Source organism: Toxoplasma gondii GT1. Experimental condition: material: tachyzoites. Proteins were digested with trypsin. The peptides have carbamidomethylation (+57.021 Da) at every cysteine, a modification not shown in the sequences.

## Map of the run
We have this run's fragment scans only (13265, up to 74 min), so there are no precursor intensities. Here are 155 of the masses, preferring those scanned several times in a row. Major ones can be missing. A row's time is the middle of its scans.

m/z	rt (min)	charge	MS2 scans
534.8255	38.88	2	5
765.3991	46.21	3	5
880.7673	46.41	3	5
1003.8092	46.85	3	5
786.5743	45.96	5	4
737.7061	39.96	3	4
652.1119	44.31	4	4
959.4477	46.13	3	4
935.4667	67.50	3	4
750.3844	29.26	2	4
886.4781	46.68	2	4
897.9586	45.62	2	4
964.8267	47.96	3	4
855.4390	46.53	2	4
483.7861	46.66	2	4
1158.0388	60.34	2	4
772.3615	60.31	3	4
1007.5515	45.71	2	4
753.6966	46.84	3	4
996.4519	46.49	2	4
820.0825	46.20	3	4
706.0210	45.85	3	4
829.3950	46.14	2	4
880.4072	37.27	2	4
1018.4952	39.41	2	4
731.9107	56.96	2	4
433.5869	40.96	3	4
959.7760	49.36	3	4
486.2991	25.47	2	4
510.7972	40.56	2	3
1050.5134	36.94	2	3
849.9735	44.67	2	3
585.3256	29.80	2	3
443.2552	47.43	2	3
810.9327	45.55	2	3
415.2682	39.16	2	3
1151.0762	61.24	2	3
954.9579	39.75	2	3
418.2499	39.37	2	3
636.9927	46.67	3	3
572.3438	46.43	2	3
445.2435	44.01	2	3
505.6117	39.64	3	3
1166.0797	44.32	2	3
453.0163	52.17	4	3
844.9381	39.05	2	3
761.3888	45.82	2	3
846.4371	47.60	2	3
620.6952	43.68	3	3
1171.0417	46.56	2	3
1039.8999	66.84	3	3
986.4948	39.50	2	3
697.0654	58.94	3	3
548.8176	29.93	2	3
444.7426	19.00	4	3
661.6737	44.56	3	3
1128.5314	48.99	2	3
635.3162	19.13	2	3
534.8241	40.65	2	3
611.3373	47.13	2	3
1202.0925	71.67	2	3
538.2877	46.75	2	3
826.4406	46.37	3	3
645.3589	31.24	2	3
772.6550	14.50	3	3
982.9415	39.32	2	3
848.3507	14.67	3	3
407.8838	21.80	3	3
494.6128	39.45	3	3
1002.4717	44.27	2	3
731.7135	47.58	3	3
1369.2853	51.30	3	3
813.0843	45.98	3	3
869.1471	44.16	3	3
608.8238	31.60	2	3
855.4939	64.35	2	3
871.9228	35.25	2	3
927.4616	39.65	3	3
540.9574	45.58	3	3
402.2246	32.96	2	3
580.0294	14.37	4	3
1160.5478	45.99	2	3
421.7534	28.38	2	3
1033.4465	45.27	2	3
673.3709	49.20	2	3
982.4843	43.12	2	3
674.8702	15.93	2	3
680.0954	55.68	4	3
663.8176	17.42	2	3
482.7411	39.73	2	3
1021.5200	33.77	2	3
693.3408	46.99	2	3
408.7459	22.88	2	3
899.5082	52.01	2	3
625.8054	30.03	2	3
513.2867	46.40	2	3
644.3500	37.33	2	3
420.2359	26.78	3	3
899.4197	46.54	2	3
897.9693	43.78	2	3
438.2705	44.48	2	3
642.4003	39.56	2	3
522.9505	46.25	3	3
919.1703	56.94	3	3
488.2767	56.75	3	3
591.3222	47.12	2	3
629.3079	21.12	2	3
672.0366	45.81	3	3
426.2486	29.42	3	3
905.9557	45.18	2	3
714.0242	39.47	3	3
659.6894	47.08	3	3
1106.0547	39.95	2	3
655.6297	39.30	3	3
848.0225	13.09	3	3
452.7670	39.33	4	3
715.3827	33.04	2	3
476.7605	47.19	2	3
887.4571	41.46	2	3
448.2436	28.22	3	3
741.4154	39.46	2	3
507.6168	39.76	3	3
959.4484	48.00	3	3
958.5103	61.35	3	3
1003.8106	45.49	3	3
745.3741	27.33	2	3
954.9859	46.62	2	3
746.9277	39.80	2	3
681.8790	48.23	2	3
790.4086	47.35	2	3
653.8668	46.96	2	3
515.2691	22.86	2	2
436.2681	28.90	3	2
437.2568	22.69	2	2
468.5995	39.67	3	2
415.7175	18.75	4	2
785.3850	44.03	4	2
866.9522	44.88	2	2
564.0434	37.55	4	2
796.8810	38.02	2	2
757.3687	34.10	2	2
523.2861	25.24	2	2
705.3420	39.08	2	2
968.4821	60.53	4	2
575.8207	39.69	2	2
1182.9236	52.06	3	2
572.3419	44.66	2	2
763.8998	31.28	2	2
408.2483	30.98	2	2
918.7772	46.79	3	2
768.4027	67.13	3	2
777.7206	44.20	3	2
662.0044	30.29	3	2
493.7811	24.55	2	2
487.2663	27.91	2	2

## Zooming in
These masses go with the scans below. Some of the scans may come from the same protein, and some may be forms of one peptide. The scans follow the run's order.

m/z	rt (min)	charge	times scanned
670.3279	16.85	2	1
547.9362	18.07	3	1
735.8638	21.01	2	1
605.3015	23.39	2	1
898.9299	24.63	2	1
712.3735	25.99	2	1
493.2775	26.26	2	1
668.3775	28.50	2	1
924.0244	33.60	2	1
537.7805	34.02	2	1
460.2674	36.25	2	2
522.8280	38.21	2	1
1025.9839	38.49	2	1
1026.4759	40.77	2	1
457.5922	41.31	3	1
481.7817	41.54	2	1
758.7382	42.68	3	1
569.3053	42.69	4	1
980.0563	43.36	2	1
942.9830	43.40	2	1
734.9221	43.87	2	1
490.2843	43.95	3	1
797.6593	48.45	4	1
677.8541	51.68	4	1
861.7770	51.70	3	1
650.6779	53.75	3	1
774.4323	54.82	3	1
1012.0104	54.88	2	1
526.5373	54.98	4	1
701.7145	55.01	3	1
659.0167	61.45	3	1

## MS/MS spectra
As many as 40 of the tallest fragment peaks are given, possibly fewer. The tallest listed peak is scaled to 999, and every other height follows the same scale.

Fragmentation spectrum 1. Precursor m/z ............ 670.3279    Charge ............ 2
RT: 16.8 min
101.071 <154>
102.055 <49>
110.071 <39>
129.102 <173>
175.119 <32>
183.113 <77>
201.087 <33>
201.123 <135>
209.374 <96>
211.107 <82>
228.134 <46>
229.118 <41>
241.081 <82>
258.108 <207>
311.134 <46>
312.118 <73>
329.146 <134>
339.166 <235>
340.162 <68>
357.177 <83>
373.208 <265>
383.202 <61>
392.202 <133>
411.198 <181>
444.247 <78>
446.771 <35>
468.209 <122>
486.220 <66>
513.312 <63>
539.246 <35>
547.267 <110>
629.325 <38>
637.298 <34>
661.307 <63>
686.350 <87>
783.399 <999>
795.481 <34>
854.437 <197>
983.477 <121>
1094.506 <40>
Peaks accounted for: 101.071 [imm Q], 102.055 [a1], 129.102 [y1-H2O], 201.087 [EA internal], 201.123 [a2], 211.107 [b2-H2O], 228.134 [VQ internal], 229.118 [b2], 258.108 [QE internal], 311.134 [QEA-H2O internal], 329.146 [QEA internal], 339.166 [b3-H2O], 340.162 [PGGGA internal], 357.177 [b3], 373.208 [y3], 383.202 [y9-H2O(2+)], 392.202 [y9(2+)], 411.198 [PGGGAA internal], 444.247 [y4], 468.209 [b4-H2O], 486.220 [b4], 539.246 [b5-H2O], 547.267 [y12-H2O(2+)], 629.325 [y7], 686.350 [y8], 783.399 [y9], 854.437 [y10], 983.477 [y11], 1094.506 [y12-NH3]
Sequence: EVQEAPGGGAAPEK
Est. probability: 99%
From: CW-type Zinc Finger protein (TGGT1_232370, S7V2L8)

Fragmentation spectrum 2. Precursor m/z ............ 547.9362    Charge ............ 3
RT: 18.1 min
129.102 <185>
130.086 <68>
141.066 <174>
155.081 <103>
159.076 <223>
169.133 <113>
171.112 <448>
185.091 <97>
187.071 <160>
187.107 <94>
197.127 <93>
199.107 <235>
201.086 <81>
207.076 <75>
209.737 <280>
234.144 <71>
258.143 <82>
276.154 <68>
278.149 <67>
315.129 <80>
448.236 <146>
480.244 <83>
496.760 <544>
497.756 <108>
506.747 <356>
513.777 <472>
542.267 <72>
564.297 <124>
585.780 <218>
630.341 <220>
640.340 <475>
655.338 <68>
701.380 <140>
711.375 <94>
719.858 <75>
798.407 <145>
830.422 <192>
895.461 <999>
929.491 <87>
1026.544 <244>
Peaks accounted for: 129.102 [y1-H2O], 130.086 [y1-NH3], 159.076 [a2], 187.071 [b2], 258.143 [y2-H2O], 276.154 [y2], 315.129 [b3], 513.777 [y9(2+)], 564.297 [y10(2+)], 630.341 [y5], 655.338 [y12-H2O(2+)], 701.380 [y6], 719.858 [y13-NH3(2+)], 830.422 [y7], 929.491 [y8], 1026.544 [y9]
Sequence: GEQAETPVEAPKEEK
Est. probability: 99%
From: Ubiquitin interaction motif family protein (TGGT1_223960, A0A125YXU7)
Probable second peptide in the scan: TPPSAPSPSPR, 2+, precursor 547.28. Ions: 199.107 [b2], 640.340 [y6], 711.375 [y7], 798.407 [y8], 895.461 [y9]

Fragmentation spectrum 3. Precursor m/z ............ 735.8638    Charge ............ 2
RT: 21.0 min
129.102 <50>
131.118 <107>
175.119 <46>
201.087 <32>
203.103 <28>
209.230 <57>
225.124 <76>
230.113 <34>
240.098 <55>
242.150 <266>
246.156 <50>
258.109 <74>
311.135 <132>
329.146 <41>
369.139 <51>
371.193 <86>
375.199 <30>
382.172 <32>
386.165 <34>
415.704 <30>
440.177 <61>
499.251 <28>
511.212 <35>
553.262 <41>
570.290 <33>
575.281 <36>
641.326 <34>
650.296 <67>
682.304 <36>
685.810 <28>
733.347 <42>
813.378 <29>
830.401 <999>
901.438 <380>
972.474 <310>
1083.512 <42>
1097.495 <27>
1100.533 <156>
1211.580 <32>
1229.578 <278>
Peaks accounted for: 175.119 [y1], 201.087 [AE internal], 225.124 [b2-NH3], 230.113 [SAA internal], 240.098 [QE-H2O internal], 242.150 [b2], 246.156 [y2], 258.109 [QE internal], 311.135 [EQA-H2O internal], 329.146 [EQA internal], 371.193 [b3], 375.199 [y3], 386.165 [QEQ internal], 415.704 [y8(2+)], 499.251 [b4], 553.262 [b5-NH3], 570.290 [b5], 575.281 [y5], 641.326 [b6], 733.347 [y7], 813.378 [y8-NH3], 830.401 [y8], 901.438 [y9], 972.474 [y10], 1083.512 [y11-NH3], 1100.533 [y11], 1229.578 [y12]
Sequence: LQEQAAPSAAEEAR
Est. probability: 99%
From: Ubiquitin interaction motif family protein (TGGT1_223960, A0A125YXU7)

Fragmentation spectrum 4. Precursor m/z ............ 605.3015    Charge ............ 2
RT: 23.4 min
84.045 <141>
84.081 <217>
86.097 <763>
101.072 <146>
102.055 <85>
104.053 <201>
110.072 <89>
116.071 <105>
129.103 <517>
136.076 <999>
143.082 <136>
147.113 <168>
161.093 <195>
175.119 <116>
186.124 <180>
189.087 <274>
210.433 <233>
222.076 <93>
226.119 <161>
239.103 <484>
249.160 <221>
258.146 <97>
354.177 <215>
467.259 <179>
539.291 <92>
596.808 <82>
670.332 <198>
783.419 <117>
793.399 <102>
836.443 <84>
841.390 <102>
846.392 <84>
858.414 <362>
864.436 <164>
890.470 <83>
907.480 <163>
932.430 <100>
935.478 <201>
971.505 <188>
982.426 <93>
Peaks accounted for: 84.045 [imm Q-NH3], 84.081 [imm K-NH3], 86.097 [imm L/I], 101.072 [imm Q], 104.053 [imm M], 136.076 [imm Y], 161.093 [a2], 186.124 [GK internal], 189.087 [b2], 226.119 [PQ internal], 239.103 [y2], 354.177 [PQQ internal], 467.259 [PQQI internal], 841.390 [b8-NH3], 858.414 [b8], 890.470 [y8], 971.505 [b9]
Sequence: STMGKPQQIYG
Est. probability: 90%
From: Ribosomal protein (TGGT1_215470, A0A125YJN6)

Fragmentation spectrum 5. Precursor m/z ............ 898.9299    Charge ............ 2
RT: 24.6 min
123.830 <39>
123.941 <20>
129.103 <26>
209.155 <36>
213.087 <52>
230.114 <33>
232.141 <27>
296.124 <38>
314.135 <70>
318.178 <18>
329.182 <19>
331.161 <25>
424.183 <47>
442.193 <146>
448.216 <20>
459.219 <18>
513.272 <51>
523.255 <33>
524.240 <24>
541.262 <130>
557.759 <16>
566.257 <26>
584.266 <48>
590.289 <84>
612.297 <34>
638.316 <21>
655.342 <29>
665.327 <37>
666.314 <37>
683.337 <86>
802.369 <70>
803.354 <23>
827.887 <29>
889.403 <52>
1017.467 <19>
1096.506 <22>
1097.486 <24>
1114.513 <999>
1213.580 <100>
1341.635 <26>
Peaks accounted for: 213.087 [PD internal], 230.114 [TQ internal], 232.141 [y2], 296.124 [PDT-H2O internal], 314.135 [PDT internal], 329.182 [TQV internal], 442.193 [PDTQ internal], 448.216 [y4], 541.262 [PDTQV internal], 557.759 [y11(2+)], 566.257 [b6-H2O], 584.266 [b6], 590.289 [y6], 638.316 [PDTQVP internal], 655.342 [a7], 665.327 [b7-H2O], 666.314 [b7-NH3], 683.337 [b7], 802.369 [y8], 827.887 [y16(2+)], 889.403 [y9], 1017.467 [y10], 1096.506 [y11-H2O], 1097.486 [y11-NH3], 1114.513 [y11], 1213.580 [y12], 1341.635 [y13]
Sequence: AAPDTQVPQSPDAASEGR
Est. probability: 99%
From: Tetratricopeptide repeat-containing protein (TGGT1_216050, A0A125YPN8)

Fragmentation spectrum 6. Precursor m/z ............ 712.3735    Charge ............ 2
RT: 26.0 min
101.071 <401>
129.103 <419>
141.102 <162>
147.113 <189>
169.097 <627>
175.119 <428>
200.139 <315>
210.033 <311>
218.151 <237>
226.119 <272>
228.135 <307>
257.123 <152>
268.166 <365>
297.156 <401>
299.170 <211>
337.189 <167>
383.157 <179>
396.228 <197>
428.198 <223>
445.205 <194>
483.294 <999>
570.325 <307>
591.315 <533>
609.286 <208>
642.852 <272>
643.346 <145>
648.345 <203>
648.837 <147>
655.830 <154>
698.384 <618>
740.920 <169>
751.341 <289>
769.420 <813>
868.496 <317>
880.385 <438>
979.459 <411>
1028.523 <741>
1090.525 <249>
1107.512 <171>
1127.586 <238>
Peaks accounted for: 101.071 [a2], 129.103 [y1-H2O], 141.102 [AP-CO internal], 147.113 [y1], 169.097 [AP internal], 200.139 [y2-H2O], 218.151 [y2], 226.119 [b3], 228.135 [VAG internal], 268.166 [PAV internal], 297.156 [b4], 299.170 [VAGA internal], 337.189 [PPAA internal], 396.228 [b5], 428.198 [PAVC internal], 483.294 [y5], 570.325 [y6], 648.345 [y14(2+)], 698.384 [y8], 769.420 [y9], 868.496 [y10], 1028.523 [y11], 1127.586 [y12]
Sequence: GAPAVCVAGASPPAAK
Est. probability: 99%
From: CW-type Zinc Finger protein (TGGT1_232370, S7V2L8)

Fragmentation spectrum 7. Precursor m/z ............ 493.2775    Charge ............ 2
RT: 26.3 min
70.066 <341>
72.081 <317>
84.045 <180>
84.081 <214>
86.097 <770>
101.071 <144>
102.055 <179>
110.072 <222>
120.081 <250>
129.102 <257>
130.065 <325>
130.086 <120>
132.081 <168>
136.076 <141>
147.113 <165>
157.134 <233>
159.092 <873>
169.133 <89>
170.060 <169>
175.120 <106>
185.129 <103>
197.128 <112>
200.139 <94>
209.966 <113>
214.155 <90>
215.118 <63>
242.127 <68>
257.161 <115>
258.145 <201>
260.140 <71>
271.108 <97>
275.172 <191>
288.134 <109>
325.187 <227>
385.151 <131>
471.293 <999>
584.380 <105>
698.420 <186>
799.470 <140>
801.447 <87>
Peaks accounted for: 70.066 [imm P], 72.081 [imm V], 84.045 [imm Q-NH3], 84.081 [imm K-NH3], 86.097 [imm L/I], 101.071 [imm Q], 129.102 [y1-H2O], 130.086 [y1-NH3], 147.113 [y1], 159.092 [imm W], 169.133 [PV-CO internal], 197.128 [PV internal], 257.161 [y2-H2O], 258.145 [y2-NH3], 260.140 [a2], 275.172 [y2], 288.134 [b2], 325.187 [NIP internal], 385.151 [b3-NH3], 471.293 [y4], 584.380 [y5], 698.420 [y6], 799.470 [y7]
Sequence: WTNIPVQK
Est. probability: 99%
From: Putative heat shock protein 101 (TGGT1_257990, S7UZ38)

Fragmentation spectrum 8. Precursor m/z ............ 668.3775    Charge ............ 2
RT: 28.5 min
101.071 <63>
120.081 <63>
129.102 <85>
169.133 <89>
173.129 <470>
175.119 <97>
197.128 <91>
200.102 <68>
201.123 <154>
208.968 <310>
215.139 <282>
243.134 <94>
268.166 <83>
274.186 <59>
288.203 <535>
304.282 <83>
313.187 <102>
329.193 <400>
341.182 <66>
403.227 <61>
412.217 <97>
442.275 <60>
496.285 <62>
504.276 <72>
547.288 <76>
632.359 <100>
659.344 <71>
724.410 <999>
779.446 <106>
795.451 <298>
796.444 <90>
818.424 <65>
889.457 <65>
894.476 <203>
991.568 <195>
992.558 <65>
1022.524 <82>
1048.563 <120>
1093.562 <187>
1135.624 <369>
Peaks accounted for: 169.133 [PV-CO internal], 173.129 [a2], 175.119 [y1], 197.128 [PV internal], 201.123 [b2], 268.166 [PVA internal], 329.193 [y3], 341.182 [VSGP internal], 442.275 [y4], 496.285 [y10(2+)], 724.410 [y7], 795.451 [y8], 894.476 [b10], 991.568 [y10], 1135.624 [y12]
Sequence: TVSGPVAPNAIPGR
Est. probability: 99%
From: Sm protein B (TGGT1_300280, S7UFN1)

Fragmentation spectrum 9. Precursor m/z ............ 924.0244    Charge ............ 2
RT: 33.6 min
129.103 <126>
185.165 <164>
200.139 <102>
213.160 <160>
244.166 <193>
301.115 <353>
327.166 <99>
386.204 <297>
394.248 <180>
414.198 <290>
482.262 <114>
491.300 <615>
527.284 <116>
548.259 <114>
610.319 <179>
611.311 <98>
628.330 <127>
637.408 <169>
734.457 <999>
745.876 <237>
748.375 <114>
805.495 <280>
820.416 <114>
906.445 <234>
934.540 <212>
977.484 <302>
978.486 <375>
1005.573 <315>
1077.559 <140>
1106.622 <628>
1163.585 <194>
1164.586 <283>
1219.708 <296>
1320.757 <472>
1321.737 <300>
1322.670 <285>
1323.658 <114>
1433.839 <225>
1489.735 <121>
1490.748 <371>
Peaks accounted for: 129.103 [y1-H2O], 200.139 [AK internal], 244.166 [y2], 301.115 [b3], 386.204 [a4], 394.248 [PPAK internal], 414.198 [b4], 491.300 [PPPAK internal], 527.284 [b5], 610.319 [b6-H2O], 611.311 [b6-NH3], 628.330 [b6], 637.408 [y6], 734.457 [y7], 805.495 [y8], 934.540 [y9], 1005.573 [y10], 1106.622 [y11], 1219.708 [y12], 1320.757 [y13], 1433.839 [y14]
Sequence: GENILTLTAEAPPPAKPK
Est. probability: 99%
From: Sm protein B (TGGT1_300280, S7UFN1)

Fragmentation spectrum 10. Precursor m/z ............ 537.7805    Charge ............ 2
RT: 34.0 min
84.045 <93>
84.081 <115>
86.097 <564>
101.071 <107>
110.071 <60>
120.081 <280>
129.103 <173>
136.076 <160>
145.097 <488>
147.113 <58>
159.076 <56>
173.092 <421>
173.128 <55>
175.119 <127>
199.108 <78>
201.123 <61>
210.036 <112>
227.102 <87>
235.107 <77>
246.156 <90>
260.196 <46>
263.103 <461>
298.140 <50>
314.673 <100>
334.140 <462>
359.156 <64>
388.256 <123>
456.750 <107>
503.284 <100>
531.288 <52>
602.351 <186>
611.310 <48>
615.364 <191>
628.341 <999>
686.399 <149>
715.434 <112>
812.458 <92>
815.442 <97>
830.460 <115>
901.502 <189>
Peaks accounted for: 84.045 [imm E-H2O], 86.097 [imm L/I], 120.081 [imm F], 175.119 [y1], 235.107 [a2], 246.156 [y2], 263.103 [b2], 314.673 [y6(2+)], 334.140 [b3], 531.288 [y5], 611.310 [y6-NH3], 628.341 [y6], 812.458 [y8]
Sequence: FDALPGVEAR
Est. probability: 99%
From: Putative heat shock protein 101 (TGGT1_257990, S7UZ38)

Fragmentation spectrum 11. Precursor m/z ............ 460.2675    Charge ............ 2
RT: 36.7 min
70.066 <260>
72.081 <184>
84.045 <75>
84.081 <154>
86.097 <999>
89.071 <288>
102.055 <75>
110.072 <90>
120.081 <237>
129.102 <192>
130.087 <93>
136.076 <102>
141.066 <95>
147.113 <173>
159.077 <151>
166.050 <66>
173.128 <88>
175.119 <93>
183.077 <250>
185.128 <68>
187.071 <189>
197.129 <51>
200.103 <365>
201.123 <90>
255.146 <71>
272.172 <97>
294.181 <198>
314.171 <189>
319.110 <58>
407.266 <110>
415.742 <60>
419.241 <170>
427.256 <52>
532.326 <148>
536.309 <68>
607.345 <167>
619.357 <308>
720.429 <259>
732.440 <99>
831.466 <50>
Peaks accounted for: 84.045 [imm E-H2O], 84.081 [imm K-NH3], 86.097 [imm L/I], 102.055 [imm E], 120.081 [imm F], 129.102 [y1-H2O], 130.087 [y1-NH3], 147.113 [y1], 183.077 [b2-NH3], 185.128 [LA internal], 200.103 [b2], 294.181 [y2], 314.171 [LAE internal], 407.266 [y3], 415.742 [y7-H2O(2+)], 427.256 [LAEL internal], 536.309 [y4], 607.345 [y5], 720.429 [y6], 831.466 [y7-NH3]
Sequence: AQLAELFK
Est. probability: 99%
From: Tetratricopeptide repeat-containing protein (TGGT1_216050, A0A125YPN8)

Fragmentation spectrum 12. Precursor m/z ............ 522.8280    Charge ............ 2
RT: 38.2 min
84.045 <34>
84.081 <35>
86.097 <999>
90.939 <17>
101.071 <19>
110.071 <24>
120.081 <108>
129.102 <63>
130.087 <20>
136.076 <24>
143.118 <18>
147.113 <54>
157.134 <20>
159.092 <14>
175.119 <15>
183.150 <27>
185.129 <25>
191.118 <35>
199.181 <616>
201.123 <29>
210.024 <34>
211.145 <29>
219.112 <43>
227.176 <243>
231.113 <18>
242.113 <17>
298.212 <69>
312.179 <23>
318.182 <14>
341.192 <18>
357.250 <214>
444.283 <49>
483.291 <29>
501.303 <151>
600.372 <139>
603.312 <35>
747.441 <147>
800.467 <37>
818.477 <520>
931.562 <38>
Peaks accounted for: 84.081 [imm K-NH3], 86.097 [imm L/I], 120.081 [imm F], 129.102 [y1-H2O], 130.087 [y1-NH3], 147.113 [y1], 157.134 [IA-CO internal], 183.150 [PI-CO internal], 185.129 [IA internal], 191.118 [AF-CO internal], 199.181 [a2], 211.145 [PI internal], 219.112 [AF internal], 227.176 [b2], 242.113 [GSP internal], 298.212 [b3], 318.182 [AFV internal], 357.250 [y3], 444.283 [y4], 483.291 [y5-H2O], 501.303 [y5], 600.372 [y6], 747.441 [y7], 800.467 [y8-H2O], 818.477 [y8], 931.562 [y9]
Sequence: IIAFVGSPIK
Est. probability: 99%
From: Ubiquitin interaction motif family protein (TGGT1_223960, A0A125YXU7)

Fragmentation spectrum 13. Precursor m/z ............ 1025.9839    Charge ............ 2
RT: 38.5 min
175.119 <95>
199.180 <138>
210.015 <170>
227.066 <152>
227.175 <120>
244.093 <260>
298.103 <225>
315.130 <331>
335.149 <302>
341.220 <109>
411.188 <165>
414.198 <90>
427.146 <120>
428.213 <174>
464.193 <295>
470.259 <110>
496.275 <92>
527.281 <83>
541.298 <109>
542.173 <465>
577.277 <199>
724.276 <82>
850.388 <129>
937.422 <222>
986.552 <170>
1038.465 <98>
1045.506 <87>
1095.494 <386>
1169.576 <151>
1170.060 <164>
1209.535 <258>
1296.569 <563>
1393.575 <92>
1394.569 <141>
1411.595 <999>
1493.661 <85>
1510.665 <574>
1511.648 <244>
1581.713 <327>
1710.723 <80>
Peaks accounted for: 175.119 [y1], 199.180 [a2], 227.175 [b2], 244.093 [NE internal], 315.130 [NEA internal], 335.149 [y2], 341.220 [b3], 414.198 [NEAV internal], 428.213 [LNEA internal], 464.193 [y3], 470.259 [b4], 541.298 [b5], 577.277 [y4], 850.388 [y6], 937.422 [y7], 1038.465 [y8], 1095.494 [y9], 1209.535 [y10], 1296.569 [y11], 1393.575 [y12-H2O], 1394.569 [y12-NH3], 1411.595 [y12], 1510.665 [y13], 1581.713 [y14]
Sequence: LLNEAVDSNGTSCLLECR
Est. probability: 99%
From: Ubiquitin interaction motif family protein (TGGT1_223960, A0A125YXU7)

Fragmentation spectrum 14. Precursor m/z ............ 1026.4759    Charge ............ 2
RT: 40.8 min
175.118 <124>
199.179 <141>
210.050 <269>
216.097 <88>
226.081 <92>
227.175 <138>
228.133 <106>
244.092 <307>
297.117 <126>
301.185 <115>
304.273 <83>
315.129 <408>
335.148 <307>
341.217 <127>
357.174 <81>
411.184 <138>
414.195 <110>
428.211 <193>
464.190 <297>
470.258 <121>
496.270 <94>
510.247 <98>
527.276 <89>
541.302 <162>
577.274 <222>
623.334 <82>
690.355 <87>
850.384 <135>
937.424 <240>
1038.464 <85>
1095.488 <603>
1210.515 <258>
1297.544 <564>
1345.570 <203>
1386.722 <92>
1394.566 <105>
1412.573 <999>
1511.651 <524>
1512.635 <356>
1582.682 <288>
Compared with scan 13, this peptide measures about 0.98 Da heavier. Shared peaks include scan 13's y1, y2, y3, y4, y6, y7, y8 and y9. Shifted by that mass: that scan's y10 to 1210.515, y11 to 1297.544, y12 to 1412.573, y13 to 1511.651, y14 to 1582.682.
Peaks accounted for: 175.118 [y1], 199.179 [a2], 216.097 [NE-CO internal], 226.081 [NE-H2O internal], 227.175 [b2], 228.133 [LN internal], 244.092 [NE internal], 297.117 [NEA-H2O internal], 315.129 [NEA internal], 335.148 [y2], 341.217 [b3], 357.174 [LNE internal], 414.195 [NEAV internal], 428.211 [LNEA internal], 464.190 [y3], 470.258 [b4], 577.274 [y4], 623.334 [b6-NH3], 690.355 [y5], 850.384 [y6], 937.424 [y7], 1038.464 [y8], 1095.488 [y9], 1210.515 [y10], 1297.544 [y11], 1394.566 [y12-H2O], 1412.573 [y12], 1511.651 [y13], 1582.682 [y14]
Sequence: LLNEAVDSN[Deamidated]GTSCLLECR
Est. probability: 99%
From: Ubiquitin interaction motif family protein (TGGT1_223960, A0A125YXU7)

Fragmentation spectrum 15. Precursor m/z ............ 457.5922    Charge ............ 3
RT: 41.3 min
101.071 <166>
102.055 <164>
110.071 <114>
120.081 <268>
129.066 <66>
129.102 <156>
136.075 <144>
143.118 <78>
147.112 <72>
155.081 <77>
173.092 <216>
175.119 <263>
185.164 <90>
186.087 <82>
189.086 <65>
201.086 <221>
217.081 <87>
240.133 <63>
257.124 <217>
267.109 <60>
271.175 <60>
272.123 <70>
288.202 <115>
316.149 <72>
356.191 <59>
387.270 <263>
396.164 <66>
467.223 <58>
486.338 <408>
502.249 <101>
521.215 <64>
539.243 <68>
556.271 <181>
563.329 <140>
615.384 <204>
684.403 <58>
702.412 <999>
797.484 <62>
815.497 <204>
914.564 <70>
Peaks accounted for: 101.071 [imm Q], 102.055 [imm E], 129.066 [AG internal], 173.092 [a2], 175.119 [y1], 186.087 [GQ internal], 189.086 [SE-CO internal], 201.086 [b2], 217.081 [SE internal], 257.124 [AGQ internal], 271.175 [y2-NH3], 272.123 [b3], 288.202 [y2], 316.149 [SEV internal], 356.191 [AGQV internal], 387.270 [y3], 486.338 [y4], 539.243 [b6-NH3], 556.271 [b6], 615.384 [y5], 684.403 [y6-H2O], 702.412 [y6], 797.484 [y7-H2O], 815.497 [y7], 914.564 [y8]
Sequence: AEAGQVLSEVVLR
Est. probability: 99%
From: Ubiquitin interaction motif family protein (TGGT1_223960, A0A125YXU7)

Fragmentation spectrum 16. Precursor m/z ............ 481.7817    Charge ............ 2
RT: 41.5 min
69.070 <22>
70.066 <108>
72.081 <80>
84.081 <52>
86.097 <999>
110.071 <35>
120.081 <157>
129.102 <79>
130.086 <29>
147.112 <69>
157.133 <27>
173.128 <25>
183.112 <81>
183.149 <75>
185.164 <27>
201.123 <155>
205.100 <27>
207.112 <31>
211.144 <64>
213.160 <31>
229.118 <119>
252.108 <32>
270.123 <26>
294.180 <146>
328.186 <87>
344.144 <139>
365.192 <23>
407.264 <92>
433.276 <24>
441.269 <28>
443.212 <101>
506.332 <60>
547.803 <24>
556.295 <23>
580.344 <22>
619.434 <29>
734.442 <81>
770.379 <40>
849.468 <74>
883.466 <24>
Peaks accounted for: 72.081 [imm V], 84.081 [imm K-NH3], 86.097 [imm L/I], 120.081 [imm F], 129.102 [y1-H2O], 130.086 [y1-NH3], 147.112 [y1], 185.164 [IV-CO internal], 201.123 [a2], 213.160 [IV internal], 229.118 [b2], 294.180 [y2], 328.186 [DIV internal], 344.144 [b3], 407.264 [y3], 441.269 [DIVI internal], 443.212 [DDIV internal], 506.332 [y4], 556.295 [b5], 734.442 [y6], 849.468 [y7]
Sequence: LDDIVIFK
Est. probability: 99%
From: Putative heat shock protein 101 (TGGT1_257990, S7UZ38)

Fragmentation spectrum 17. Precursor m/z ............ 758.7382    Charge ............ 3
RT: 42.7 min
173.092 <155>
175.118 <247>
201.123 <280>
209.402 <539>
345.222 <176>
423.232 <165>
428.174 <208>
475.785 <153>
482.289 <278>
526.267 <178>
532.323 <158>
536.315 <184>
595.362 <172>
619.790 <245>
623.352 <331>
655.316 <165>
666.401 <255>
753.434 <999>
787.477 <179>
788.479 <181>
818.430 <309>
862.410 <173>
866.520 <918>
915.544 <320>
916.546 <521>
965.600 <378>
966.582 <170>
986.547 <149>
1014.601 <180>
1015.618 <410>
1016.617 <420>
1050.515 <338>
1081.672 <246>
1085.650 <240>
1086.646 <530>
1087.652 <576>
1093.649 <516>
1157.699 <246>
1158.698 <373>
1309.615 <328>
Peaks accounted for: 175.118 [y1], 201.123 [LS internal], 345.222 [y3], 423.232 [b4], 428.174 [PTND internal], 482.289 [y4], 536.315 [b5], 595.362 [y5], 619.790 [b12(2+)], 623.352 [b6], 655.316 [b13(2+)], 666.401 [y6], 753.434 [y7], 866.520 [y8], 965.600 [y9], 1050.515 [b10], 1093.649 [y11], 1309.615 [b13]
Sequence: VSVHLSPTNDMGAVLSALHGLR
Est. probability: 99%
From: Ubiquitin interaction motif family protein (TGGT1_223960, A0A125YXU7)

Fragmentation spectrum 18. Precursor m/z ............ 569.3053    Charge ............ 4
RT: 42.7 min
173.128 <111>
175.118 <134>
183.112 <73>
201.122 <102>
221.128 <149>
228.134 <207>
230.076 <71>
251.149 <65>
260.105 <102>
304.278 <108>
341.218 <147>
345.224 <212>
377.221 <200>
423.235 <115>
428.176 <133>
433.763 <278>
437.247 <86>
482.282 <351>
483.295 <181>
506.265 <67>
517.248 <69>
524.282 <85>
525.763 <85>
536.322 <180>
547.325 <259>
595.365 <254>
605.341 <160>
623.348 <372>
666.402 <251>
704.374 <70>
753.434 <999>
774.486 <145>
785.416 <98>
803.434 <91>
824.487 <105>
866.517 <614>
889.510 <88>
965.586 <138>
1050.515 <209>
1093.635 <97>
The same neutral mass as scan 17, at another charge and at about the same time. Shared peaks include scan 17's y3, y4, y5, y6, y7, y8, y9 and y11.
Peaks accounted for: 173.128 [LS-CO internal], 175.118 [y1], 183.112 [LS-H2O internal], 201.122 [LS internal], 228.134 [GAV internal], 230.076 [ND internal], 251.149 [HL internal], 260.105 [MGA internal], 341.218 [GAVL internal], 345.224 [y3], 377.221 [y7(2+)], 423.235 [b4], 428.176 [PTND internal], 433.763 [y8(2+)], 437.247 [SVHL internal], 482.282 [y4], 483.295 [y9(2+)], 517.248 [b10-NH3(2+)], 525.763 [b10(2+)], 536.322 [b5], 547.325 [y11(2+)], 595.365 [y5], 605.341 [b6-H2O], 623.348 [b6], 666.402 [y6], 753.434 [y7], 803.434 [b8-H2O], 866.517 [y8], 965.586 [y9], 1050.515 [b10], 1093.635 [y11]
Sequence: VSVHLSPTNDMGAVLSALHGLR
Est. probability: 99%
From: Ubiquitin interaction motif family protein (TGGT1_223960, A0A125YXU7)

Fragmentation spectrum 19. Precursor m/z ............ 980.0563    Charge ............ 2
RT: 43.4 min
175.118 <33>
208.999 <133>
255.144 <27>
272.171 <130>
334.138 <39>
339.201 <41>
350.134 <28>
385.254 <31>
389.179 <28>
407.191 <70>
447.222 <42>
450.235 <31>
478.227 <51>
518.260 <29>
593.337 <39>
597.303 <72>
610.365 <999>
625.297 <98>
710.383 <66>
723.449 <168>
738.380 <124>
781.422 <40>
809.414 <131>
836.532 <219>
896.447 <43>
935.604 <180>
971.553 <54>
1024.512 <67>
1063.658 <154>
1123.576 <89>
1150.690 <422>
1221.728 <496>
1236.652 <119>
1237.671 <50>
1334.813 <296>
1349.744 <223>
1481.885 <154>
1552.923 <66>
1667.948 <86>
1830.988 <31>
Peaks accounted for: 175.118 [y1], 255.144 [y2-NH3], 272.171 [y2], 334.138 [DAF internal], 339.201 [IPQ internal], 350.134 [YDA internal], 385.254 [y3], 389.179 [b3-H2O], 407.191 [b3], 447.222 [DAFL internal], 450.235 [a4], 478.227 [b4], 593.337 [y5-NH3], 597.303 [a5], 610.365 [y5], 625.297 [b5], 710.383 [a6], 723.449 [y6], 738.380 [b6], 781.422 [a7], 809.414 [b7], 836.532 [y7], 896.447 [b8], 935.604 [y8], 1024.512 [b9], 1063.658 [y9], 1123.576 [b10], 1150.690 [y10], 1221.728 [y11], 1236.652 [b11], 1334.813 [y12], 1349.744 [b12], 1481.885 [y13], 1552.923 [y14], 1667.948 [y15]
Sequence: KYDAFLASQVLIPQIPR
Est. probability: 99%
From: Ribosomal protein (TGGT1_215470, A0A125YJN6)

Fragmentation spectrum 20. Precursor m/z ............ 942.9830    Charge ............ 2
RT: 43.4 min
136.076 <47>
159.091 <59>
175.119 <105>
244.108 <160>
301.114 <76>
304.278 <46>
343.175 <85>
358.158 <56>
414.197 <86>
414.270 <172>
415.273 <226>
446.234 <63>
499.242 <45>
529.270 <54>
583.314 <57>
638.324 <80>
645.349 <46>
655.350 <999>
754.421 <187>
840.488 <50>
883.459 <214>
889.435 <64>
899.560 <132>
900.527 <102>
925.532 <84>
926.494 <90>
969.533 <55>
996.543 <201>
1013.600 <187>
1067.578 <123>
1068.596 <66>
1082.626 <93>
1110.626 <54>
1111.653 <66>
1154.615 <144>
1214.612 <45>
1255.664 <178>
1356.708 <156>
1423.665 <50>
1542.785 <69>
Peaks accounted for: 159.091 [imm W], 175.119 [y1], 244.108 [b2], 343.175 [b3], 638.324 [y6-NH3], 655.350 [y6], 754.421 [y7], 883.459 [y8], 996.543 [y9], 1067.578 [y10], 1154.615 [y11], 1255.664 [y12], 1356.708 [y13], 1542.785 [y14]
Sequence: GWVWTTSALEVPPSAQR
Est. probability: 99%
From: Putative heat shock protein 101 (TGGT1_257990, S7UZ38)

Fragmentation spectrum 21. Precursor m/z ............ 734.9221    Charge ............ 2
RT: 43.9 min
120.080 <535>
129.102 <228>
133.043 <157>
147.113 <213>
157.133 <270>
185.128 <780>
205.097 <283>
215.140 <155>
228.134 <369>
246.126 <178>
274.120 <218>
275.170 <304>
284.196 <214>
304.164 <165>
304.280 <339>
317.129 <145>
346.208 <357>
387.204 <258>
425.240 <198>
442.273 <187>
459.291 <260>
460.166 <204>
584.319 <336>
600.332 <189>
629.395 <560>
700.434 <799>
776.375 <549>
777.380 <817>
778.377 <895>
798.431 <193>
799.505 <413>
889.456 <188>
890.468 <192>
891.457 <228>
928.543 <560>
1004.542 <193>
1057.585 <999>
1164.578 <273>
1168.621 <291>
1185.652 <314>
Peaks accounted for: 129.102 [y1-H2O], 147.113 [y1], 157.133 [a2], 185.128 [b2], 228.134 [VQ internal], 275.170 [y3], 284.196 [b3], 346.208 [y4], 459.291 [y5], 584.319 [y12-H2O(2+)], 629.395 [y7], 700.434 [y8], 799.505 [y9], 928.543 [y10], 1057.585 [y11], 1168.621 [y12-NH3], 1185.652 [y12]
Sequence: LAVQEEVAGLIAGAK
Est. probability: 99%
From: Ubiquitin interaction motif family protein (TGGT1_223960, A0A125YXU7)

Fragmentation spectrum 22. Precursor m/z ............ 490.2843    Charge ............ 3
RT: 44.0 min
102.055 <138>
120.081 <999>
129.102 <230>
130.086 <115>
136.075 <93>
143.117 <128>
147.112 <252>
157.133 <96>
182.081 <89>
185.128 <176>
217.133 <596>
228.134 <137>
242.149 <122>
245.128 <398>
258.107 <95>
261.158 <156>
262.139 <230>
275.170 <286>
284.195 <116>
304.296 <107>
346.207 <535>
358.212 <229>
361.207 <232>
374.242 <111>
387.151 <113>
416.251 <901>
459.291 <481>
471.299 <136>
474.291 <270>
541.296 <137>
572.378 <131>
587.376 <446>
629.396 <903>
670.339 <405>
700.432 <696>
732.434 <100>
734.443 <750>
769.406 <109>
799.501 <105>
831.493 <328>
The same neutral mass as scan 21, at another charge and at about the same time. Recurring here: that scan's b3, y1, y3, y4, y5, y7, y8 and y9.
Peaks accounted for: 102.055 [imm E], 129.102 [y1-H2O], 130.086 [y1-NH3], 147.112 [y1], 157.133 [a2], 185.128 [b2], 228.134 [VAG internal], 242.149 [AGL internal], 275.170 [y3], 284.195 [b3], 346.207 [y4], 387.151 [QEE internal], 459.291 [y5], 541.296 [b5], 572.378 [y6], 629.396 [y7], 670.339 [b6], 700.432 [y8], 769.406 [b7], 799.501 [y9]
Sequence: LAVQEEVAGLIAGAK
Est. probability: 99%
From: Ubiquitin interaction motif family protein (TGGT1_223960, A0A125YXU7)

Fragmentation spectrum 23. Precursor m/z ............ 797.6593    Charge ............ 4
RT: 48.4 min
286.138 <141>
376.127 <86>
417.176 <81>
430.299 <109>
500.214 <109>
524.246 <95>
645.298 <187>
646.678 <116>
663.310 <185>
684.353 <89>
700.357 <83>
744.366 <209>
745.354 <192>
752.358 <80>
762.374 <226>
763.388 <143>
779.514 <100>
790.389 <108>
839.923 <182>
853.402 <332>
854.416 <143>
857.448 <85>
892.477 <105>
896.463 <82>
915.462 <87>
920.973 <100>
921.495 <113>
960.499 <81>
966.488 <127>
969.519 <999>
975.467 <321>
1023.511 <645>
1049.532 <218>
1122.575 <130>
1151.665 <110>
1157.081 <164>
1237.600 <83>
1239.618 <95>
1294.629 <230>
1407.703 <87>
Peaks accounted for: 376.127 [SQC internal], 417.176 [b4-NH3], 430.299 [y4], 645.298 [b6-H2O], 646.678 [y17(3+)], 663.310 [b6], 744.366 [b7-H2O], 745.354 [b7-NH3], 762.374 [b7], 779.514 [y7], 857.448 [b8-H2O], 892.477 [y15(2+)], 960.499 [y17-H2O(2+)], 969.519 [y17(2+)], 1049.532 [y18(2+)], 1151.665 [y10], 1157.081 [y20(2+)]
Sequence: QSFATQVLSQCPGDFEQLKEDVHLAVLK
Est. probability: 90%
From: Putative heat shock protein 101 (TGGT1_257990, S7UZ38)

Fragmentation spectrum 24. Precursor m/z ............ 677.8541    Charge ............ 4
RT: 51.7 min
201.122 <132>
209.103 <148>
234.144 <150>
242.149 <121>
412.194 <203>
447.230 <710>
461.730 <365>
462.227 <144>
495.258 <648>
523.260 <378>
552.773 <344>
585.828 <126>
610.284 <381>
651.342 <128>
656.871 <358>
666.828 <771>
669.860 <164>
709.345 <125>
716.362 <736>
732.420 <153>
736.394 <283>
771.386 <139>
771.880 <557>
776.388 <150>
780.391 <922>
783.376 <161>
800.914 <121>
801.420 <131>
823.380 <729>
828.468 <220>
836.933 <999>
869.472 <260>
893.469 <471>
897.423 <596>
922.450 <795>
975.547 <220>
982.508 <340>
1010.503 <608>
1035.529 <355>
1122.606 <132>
Peaks accounted for: 209.103 [b2], 242.149 [LQ internal], 412.194 [b7(2+)], 447.230 [y4], 461.730 [b8(2+)], 495.258 [y9(2+)], 523.260 [b5], 552.773 [y10(2+)], 610.284 [y11(2+)], 666.828 [y12(2+)], 709.345 [b6], 716.362 [y13(2+)], 771.386 [y14-H2O(2+)], 771.880 [y14-NH3(2+)], 776.388 [y7], 780.391 [y14(2+)], 823.380 [b7], 836.933 [y15(2+)], 893.469 [y16(2+)], 922.450 [b8], 1035.529 [b9]
Sequence: AHSQVWNVLLQVLDDGRLTDSQGR picked at isotope +1
Est. probability: 99%
From: Putative heat shock protein 101 (TGGT1_257990, S7UZ38)

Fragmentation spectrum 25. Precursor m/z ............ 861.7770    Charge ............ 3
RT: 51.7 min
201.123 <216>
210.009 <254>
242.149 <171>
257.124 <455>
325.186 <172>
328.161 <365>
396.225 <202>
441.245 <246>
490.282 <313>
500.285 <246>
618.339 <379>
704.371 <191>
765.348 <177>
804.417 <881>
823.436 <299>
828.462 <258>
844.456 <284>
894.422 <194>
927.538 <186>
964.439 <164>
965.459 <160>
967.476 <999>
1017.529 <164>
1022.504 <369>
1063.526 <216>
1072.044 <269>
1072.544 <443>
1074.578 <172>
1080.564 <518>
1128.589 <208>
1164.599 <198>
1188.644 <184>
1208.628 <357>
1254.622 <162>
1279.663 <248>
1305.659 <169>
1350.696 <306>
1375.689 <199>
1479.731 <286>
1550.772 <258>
Peaks accounted for: 242.149 [QL internal], 257.124 [b3], 328.161 [b4], 441.245 [b5], 490.282 [y4], 618.339 [y5], 804.417 [y6], 967.476 [y7], 1022.504 [y18(2+)], 1063.526 [y8-NH3], 1072.044 [y19(2+)], 1072.544 [y19(2+) isotope], 1080.564 [y8], 1128.589 [y20(2+)], 1208.628 [y9], 1279.663 [y10], 1350.696 [y11], 1375.689 [b15], 1479.731 [y12], 1550.772 [y13]
Sequence: AGQALVALGDHAEAAQLYWQALMR
Est. probability: 99%
From: Tetratricopeptide repeat-containing protein (TGGT1_216050, A0A125YPN8)

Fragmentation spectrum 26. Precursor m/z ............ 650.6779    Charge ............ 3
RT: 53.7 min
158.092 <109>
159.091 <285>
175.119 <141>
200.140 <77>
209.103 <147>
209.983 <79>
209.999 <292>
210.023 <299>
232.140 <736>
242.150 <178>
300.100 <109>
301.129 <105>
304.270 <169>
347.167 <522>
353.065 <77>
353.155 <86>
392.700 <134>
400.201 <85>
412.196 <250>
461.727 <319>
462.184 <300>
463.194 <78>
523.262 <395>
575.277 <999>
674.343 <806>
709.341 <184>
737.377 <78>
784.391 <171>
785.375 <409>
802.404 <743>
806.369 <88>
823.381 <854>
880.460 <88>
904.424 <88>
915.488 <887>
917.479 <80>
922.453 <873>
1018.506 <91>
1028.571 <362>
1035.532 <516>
Peaks accounted for: 158.092 [y1-NH3], 159.091 [imm W], 175.119 [y1], 209.103 [b2], 232.140 [y2], 242.150 [LQ internal], 301.129 [WN internal], 347.167 [y3], 353.155 [HSQ internal], 392.700 [y7-H2O(2+)], 412.196 [b7(2+)], 461.727 [b8(2+)], 523.262 [b5], 575.277 [y5], 674.343 [y6], 709.341 [b6], 784.391 [y7-H2O], 785.375 [y7-NH3], 802.404 [y7], 823.381 [b7], 915.488 [y8], 922.453 [b8], 1018.506 [b9-NH3], 1028.571 [y9], 1035.532 [b9]
Sequence: AHSQVWNVLLQVLDDGR
Est. probability: 99%
From: Putative heat shock protein 101 (TGGT1_257990, S7UZ38)

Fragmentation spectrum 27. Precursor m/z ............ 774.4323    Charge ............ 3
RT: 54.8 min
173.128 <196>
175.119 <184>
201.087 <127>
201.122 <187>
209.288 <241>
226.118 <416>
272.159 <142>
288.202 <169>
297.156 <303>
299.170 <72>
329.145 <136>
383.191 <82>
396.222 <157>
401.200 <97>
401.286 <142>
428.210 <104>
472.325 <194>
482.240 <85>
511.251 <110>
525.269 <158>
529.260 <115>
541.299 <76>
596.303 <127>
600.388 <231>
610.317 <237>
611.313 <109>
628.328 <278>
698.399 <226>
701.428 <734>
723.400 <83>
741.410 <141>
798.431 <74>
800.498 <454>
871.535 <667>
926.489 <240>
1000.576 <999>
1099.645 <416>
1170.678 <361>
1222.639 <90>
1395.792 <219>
Peaks accounted for: 173.128 [a2], 175.119 [y1], 201.087 [AE internal], 201.122 [b2], 226.118 [QP internal], 272.159 [b3], 288.202 [y2], 297.156 [PQA internal], 299.170 [IGQ internal], 329.145 [AEQ internal], 383.191 [b4-H2O], 396.222 [IGQP internal], 401.200 [b4], 401.286 [y3], 428.210 [AEQV internal], 472.325 [y4], 511.251 [b5-H2O], 525.269 [PQAVE internal], 529.260 [b5], 596.303 [PQAVEA internal], 600.388 [y5], 610.317 [b6-H2O], 628.328 [b6], 698.399 [y13(2+)], 701.428 [y6], 723.400 [b7-H2O], 741.410 [b7], 798.431 [b8], 800.498 [y7], 871.535 [y8], 926.489 [b9], 1000.576 [y9], 1099.645 [y10], 1170.678 [y11], 1222.639 [b12], 1395.792 [y13]
Sequence: SLAEQVIGQPQAVEAVTQAILR
Est. probability: 99%
From: Putative heat shock protein 101 (TGGT1_257990, S7UZ38)

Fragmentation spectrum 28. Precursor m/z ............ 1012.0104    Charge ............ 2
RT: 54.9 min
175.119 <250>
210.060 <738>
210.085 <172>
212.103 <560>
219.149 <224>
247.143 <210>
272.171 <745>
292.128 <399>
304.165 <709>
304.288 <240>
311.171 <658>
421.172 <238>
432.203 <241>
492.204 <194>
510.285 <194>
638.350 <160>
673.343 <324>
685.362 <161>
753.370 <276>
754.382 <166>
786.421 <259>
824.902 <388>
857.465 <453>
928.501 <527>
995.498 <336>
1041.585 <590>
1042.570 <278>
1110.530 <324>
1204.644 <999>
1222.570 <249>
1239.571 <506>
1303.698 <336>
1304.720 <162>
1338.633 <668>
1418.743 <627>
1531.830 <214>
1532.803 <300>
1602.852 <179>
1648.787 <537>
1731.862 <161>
Peaks accounted for: 175.119 [y1], 272.171 [y2], 292.128 [b2], 421.172 [b3], 432.203 [y3], 492.204 [b4], 673.343 [y5], 786.421 [y6], 857.465 [y7], 928.501 [y8], 1041.585 [y9], 1204.644 [y10], 1303.698 [y11], 1418.743 [y12], 1531.830 [y13], 1602.852 [y14]
Sequence: YQEALDVYLAALQICPR
Est. probability: 90%
From: Tetratricopeptide repeat-containing protein (TGGT1_216050, A0A125YPN8)

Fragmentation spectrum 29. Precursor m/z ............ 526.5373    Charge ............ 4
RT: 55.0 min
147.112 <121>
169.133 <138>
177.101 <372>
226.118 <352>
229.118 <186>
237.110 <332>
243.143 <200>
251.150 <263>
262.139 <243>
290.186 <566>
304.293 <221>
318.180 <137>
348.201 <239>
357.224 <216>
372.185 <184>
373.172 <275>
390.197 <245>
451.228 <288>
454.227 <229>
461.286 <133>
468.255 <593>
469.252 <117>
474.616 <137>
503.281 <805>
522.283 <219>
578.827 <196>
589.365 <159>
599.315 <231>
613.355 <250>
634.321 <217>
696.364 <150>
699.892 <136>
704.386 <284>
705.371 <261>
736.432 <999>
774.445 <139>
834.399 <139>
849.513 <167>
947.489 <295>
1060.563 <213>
Peaks accounted for: 147.112 [y1], 226.118 [b2-NH3], 229.118 [LD internal], 243.143 [b2], 251.150 [LH internal], 262.139 [y2], 348.201 [PLH internal], 372.185 [y3-H2O], 373.172 [y3-NH3], 390.197 [y3], 451.228 [b4-NH3], 454.227 [PQLD internal], 461.286 [PLHL internal], 468.255 [b4], 503.281 [y4], 522.283 [b9(2+)], 578.827 [b10(2+)], 599.315 [y10(2+)], 634.321 [y5], 696.364 [b6], 699.892 [b12(2+)], 704.386 [y12(2+)], 834.399 [y7], 947.489 [y8], 1060.563 [y9]
Sequence: KNPQLDPLHLLEAMLQDK
Est. probability: 99%
From: Putative heat shock protein 101 (TGGT1_257990, S7UZ38)

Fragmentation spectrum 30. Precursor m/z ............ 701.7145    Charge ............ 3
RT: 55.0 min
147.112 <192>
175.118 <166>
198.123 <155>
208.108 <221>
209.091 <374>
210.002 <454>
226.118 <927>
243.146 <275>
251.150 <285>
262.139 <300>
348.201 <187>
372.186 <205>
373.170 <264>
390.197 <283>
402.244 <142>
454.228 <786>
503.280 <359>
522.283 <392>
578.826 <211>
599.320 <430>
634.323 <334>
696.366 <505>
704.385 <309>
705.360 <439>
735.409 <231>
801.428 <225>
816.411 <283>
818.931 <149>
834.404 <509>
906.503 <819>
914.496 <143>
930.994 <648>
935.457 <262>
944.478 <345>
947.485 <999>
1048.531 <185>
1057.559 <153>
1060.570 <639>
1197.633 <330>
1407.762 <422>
Same neutral mass as scan 29, in a different charge state and at about the same time. Recurring here: that scan's y3, y4, y5, y7, y8, y9, y10(2+) and y12(2+).
Peaks accounted for: 147.112 [y1], 226.118 [b2-NH3], 243.146 [b2], 262.139 [y2], 348.201 [PLH internal], 372.186 [y3-H2O], 373.170 [y3-NH3], 390.197 [y3], 454.228 [PQLD internal], 503.280 [y4], 522.283 [b9(2+)], 578.826 [b10(2+)], 599.320 [y10(2+)], 634.323 [y5], 696.366 [b6], 704.385 [y12(2+)], 705.360 [y6], 735.409 [b13(2+)], 834.404 [y7], 906.503 [b8], 930.994 [y16(2+)], 947.485 [y8], 1060.570 [y9], 1197.633 [y10], 1407.762 [y12]
Sequence: KNPQLDPLHLLEAMLQDK
Est. probability: 99%
From: Putative heat shock protein 101 (TGGT1_257990, S7UZ38)
Probable second peptide in the scan: LHDQELAQLLQDALDINR, 3+, precursor 702.37. Ions: 175.118 [y1], 251.150 [b2], 402.244 [y3], 935.457 [b8], 944.478 [y8], 1057.559 [y9]

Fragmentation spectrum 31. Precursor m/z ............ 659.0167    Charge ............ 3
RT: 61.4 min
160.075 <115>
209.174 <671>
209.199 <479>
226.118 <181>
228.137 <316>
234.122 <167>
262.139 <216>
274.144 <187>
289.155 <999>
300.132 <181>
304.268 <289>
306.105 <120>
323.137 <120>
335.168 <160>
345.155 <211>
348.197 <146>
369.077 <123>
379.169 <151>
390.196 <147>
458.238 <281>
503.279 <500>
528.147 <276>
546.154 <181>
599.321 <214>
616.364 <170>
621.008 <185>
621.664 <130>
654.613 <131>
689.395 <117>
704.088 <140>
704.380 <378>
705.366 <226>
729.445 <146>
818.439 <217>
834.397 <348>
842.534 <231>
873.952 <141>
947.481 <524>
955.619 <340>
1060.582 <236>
Compared with scan 29, the neutral mass is about 128.09 Da lighter. Shared peaks include that scan's y2, y3, y4, y7, y8, y9, y10(2+) and y12(2+). Shifted by that mass, divided by the ion's charge: scan 29's b9(2+) to 458.238 (b8(2+) here).
Peaks accounted for: 262.139 [y2], 323.137 [b3-NH3], 390.196 [y3], 458.238 [b8(2+)], 503.279 [y4], 599.321 [y10(2+)], 704.380 [y12(2+)], 705.366 [y6], 818.439 [y14(2+)], 834.397 [y7], 873.952 [y15-NH3(2+)], 947.481 [y8], 1060.582 [y9]
Sequence: NPQLDPLHLLEAMLQDK
Est. probability: 99%
From: Putative heat shock protein 101 (TGGT1_257990, S7UZ38)

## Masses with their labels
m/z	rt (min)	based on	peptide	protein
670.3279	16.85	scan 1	EVQEAPGGGAAPEK	CW-type Zinc Finger protein (S7V2L8)
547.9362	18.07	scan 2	GEQAETPVEAPKEEK	Ubiquitin interaction motif family protein (A0A125YXU7)
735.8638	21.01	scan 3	LQEQAAPSAAEEAR	Ubiquitin interaction motif family protein (A0A125YXU7)
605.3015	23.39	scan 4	STMGKPQQIYG	Ribosomal protein (A0A125YJN6)
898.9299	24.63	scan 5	AAPDTQVPQSPDAASEGR	Tetratricopeptide repeat-containing protein (A0A125YPN8)
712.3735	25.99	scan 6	GAPAVCVAGASPPAAK	CW-type Zinc Finger protein (S7V2L8)
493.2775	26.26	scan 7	WTNIPVQK	Putative heat shock protein 101 (S7UZ38)
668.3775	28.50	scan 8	TVSGPVAPNAIPGR	Sm protein B (S7UFN1)
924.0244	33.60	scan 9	GENILTLTAEAPPPAKPK	Sm protein B (S7UFN1)
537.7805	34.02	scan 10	FDALPGVEAR	Putative heat shock protein 101 (S7UZ38)
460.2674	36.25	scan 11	AQLAELFK	Tetratricopeptide repeat-containing protein (A0A125YPN8)
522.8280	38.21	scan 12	IIAFVGSPIK	Ubiquitin interaction motif family protein (A0A125YXU7)
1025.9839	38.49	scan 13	LLNEAVDSNGTSCLLECR	Ubiquitin interaction motif family protein (A0A125YXU7)
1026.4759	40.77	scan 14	LLNEAVDSN[Deamidated]GTSCLLECR	Ubiquitin interaction motif family protein (A0A125YXU7)
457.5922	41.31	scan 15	AEAGQVLSEVVLR	Ubiquitin interaction motif family protein (A0A125YXU7)
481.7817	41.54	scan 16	LDDIVIFK	Putative heat shock protein 101 (S7UZ38)
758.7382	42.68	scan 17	VSVHLSPTNDMGAVLSALHGLR	Ubiquitin interaction motif family protein (A0A125YXU7)
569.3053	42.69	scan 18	VSVHLSPTNDMGAVLSALHGLR	Ubiquitin interaction motif family protein (A0A125YXU7)
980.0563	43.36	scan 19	KYDAFLASQVLIPQIPR	Ribosomal protein (A0A125YJN6)
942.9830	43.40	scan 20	GWVWTTSALEVPPSAQR	Putative heat shock protein 101 (S7UZ38)
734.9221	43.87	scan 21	LAVQEEVAGLIAGAK	Ubiquitin interaction motif family protein (A0A125YXU7)
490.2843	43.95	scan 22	LAVQEEVAGLIAGAK	Ubiquitin interaction motif family protein (A0A125YXU7)
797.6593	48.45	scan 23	QSFATQVLSQCPGDFEQLKEDVHLAVLK	Putative heat shock protein 101 (S7UZ38)
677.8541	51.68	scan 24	AHSQVWNVLLQVLDDGRLTDSQGR picked at isotope +1	Putative heat shock protein 101 (S7UZ38)
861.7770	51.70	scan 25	AGQALVALGDHAEAAQLYWQALMR	Tetratricopeptide repeat-containing protein (A0A125YPN8)
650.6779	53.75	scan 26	AHSQVWNVLLQVLDDGR	Putative heat shock protein 101 (S7UZ38)
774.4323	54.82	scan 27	SLAEQVIGQPQAVEAVTQAILR	Putative heat shock protein 101 (S7UZ38)
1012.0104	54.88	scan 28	YQEALDVYLAALQICPR	Tetratricopeptide repeat-containing protein (A0A125YPN8)
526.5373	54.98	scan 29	KNPQLDPLHLLEAMLQDK	Putative heat shock protein 101 (S7UZ38)
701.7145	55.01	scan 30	KNPQLDPLHLLEAMLQDK	Putative heat shock protein 101 (S7UZ38)
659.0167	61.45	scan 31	NPQLDPLHLLEAMLQDK	Putative heat shock protein 101 (S7UZ38)

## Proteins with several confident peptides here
- Scans 1 and 6: 2 peptides of CW-type Zinc Finger protein (TGGT1_232370, S7V2L8). These scans cover residues 119-132 and 242-257 of its 1156 residues.
- Scans 2, 3, 12, 13, 14, 15, 17, 18, 21 and 22: 7 peptides of Ubiquitin interaction motif family protein (TGGT1_223960, A0A125YXU7). These scans cover residues 26-40, 59-80, 110-119, 156-186, 245-258 and 323-337 of its 388 residues.
- Scans 4 and 19: 2 peptides of Ribosomal protein (TGGT1_215470, A0A125YJN6). These scans cover residues 105-121 and 207-217 of its 217 residues.
- Scans 5, 11, 25 and 28: 4 peptides of Tetratricopeptide repeat-containing protein (TGGT1_216050, A0A125YPN8). These scans cover residues 30-37, 370-387, 444-460 and 510-533 of its 560 residues.
- Scans 7, 10, 16, 20, 23, 24, 26, 27, 29, 30 and 31: 10 peptides of Putative heat shock protein 101 (TGGT1_257990, S7UZ38). These scans cover residues 25-70, 501-510, 545-552, 567-588, 684-707, 766-773 and 863-879 of its 927 residues.
- Scans 8 and 9: 2 peptides of Sm protein B (TGGT1_300280, S7UFN1). These scans cover residues 79-110 of its 169 residues.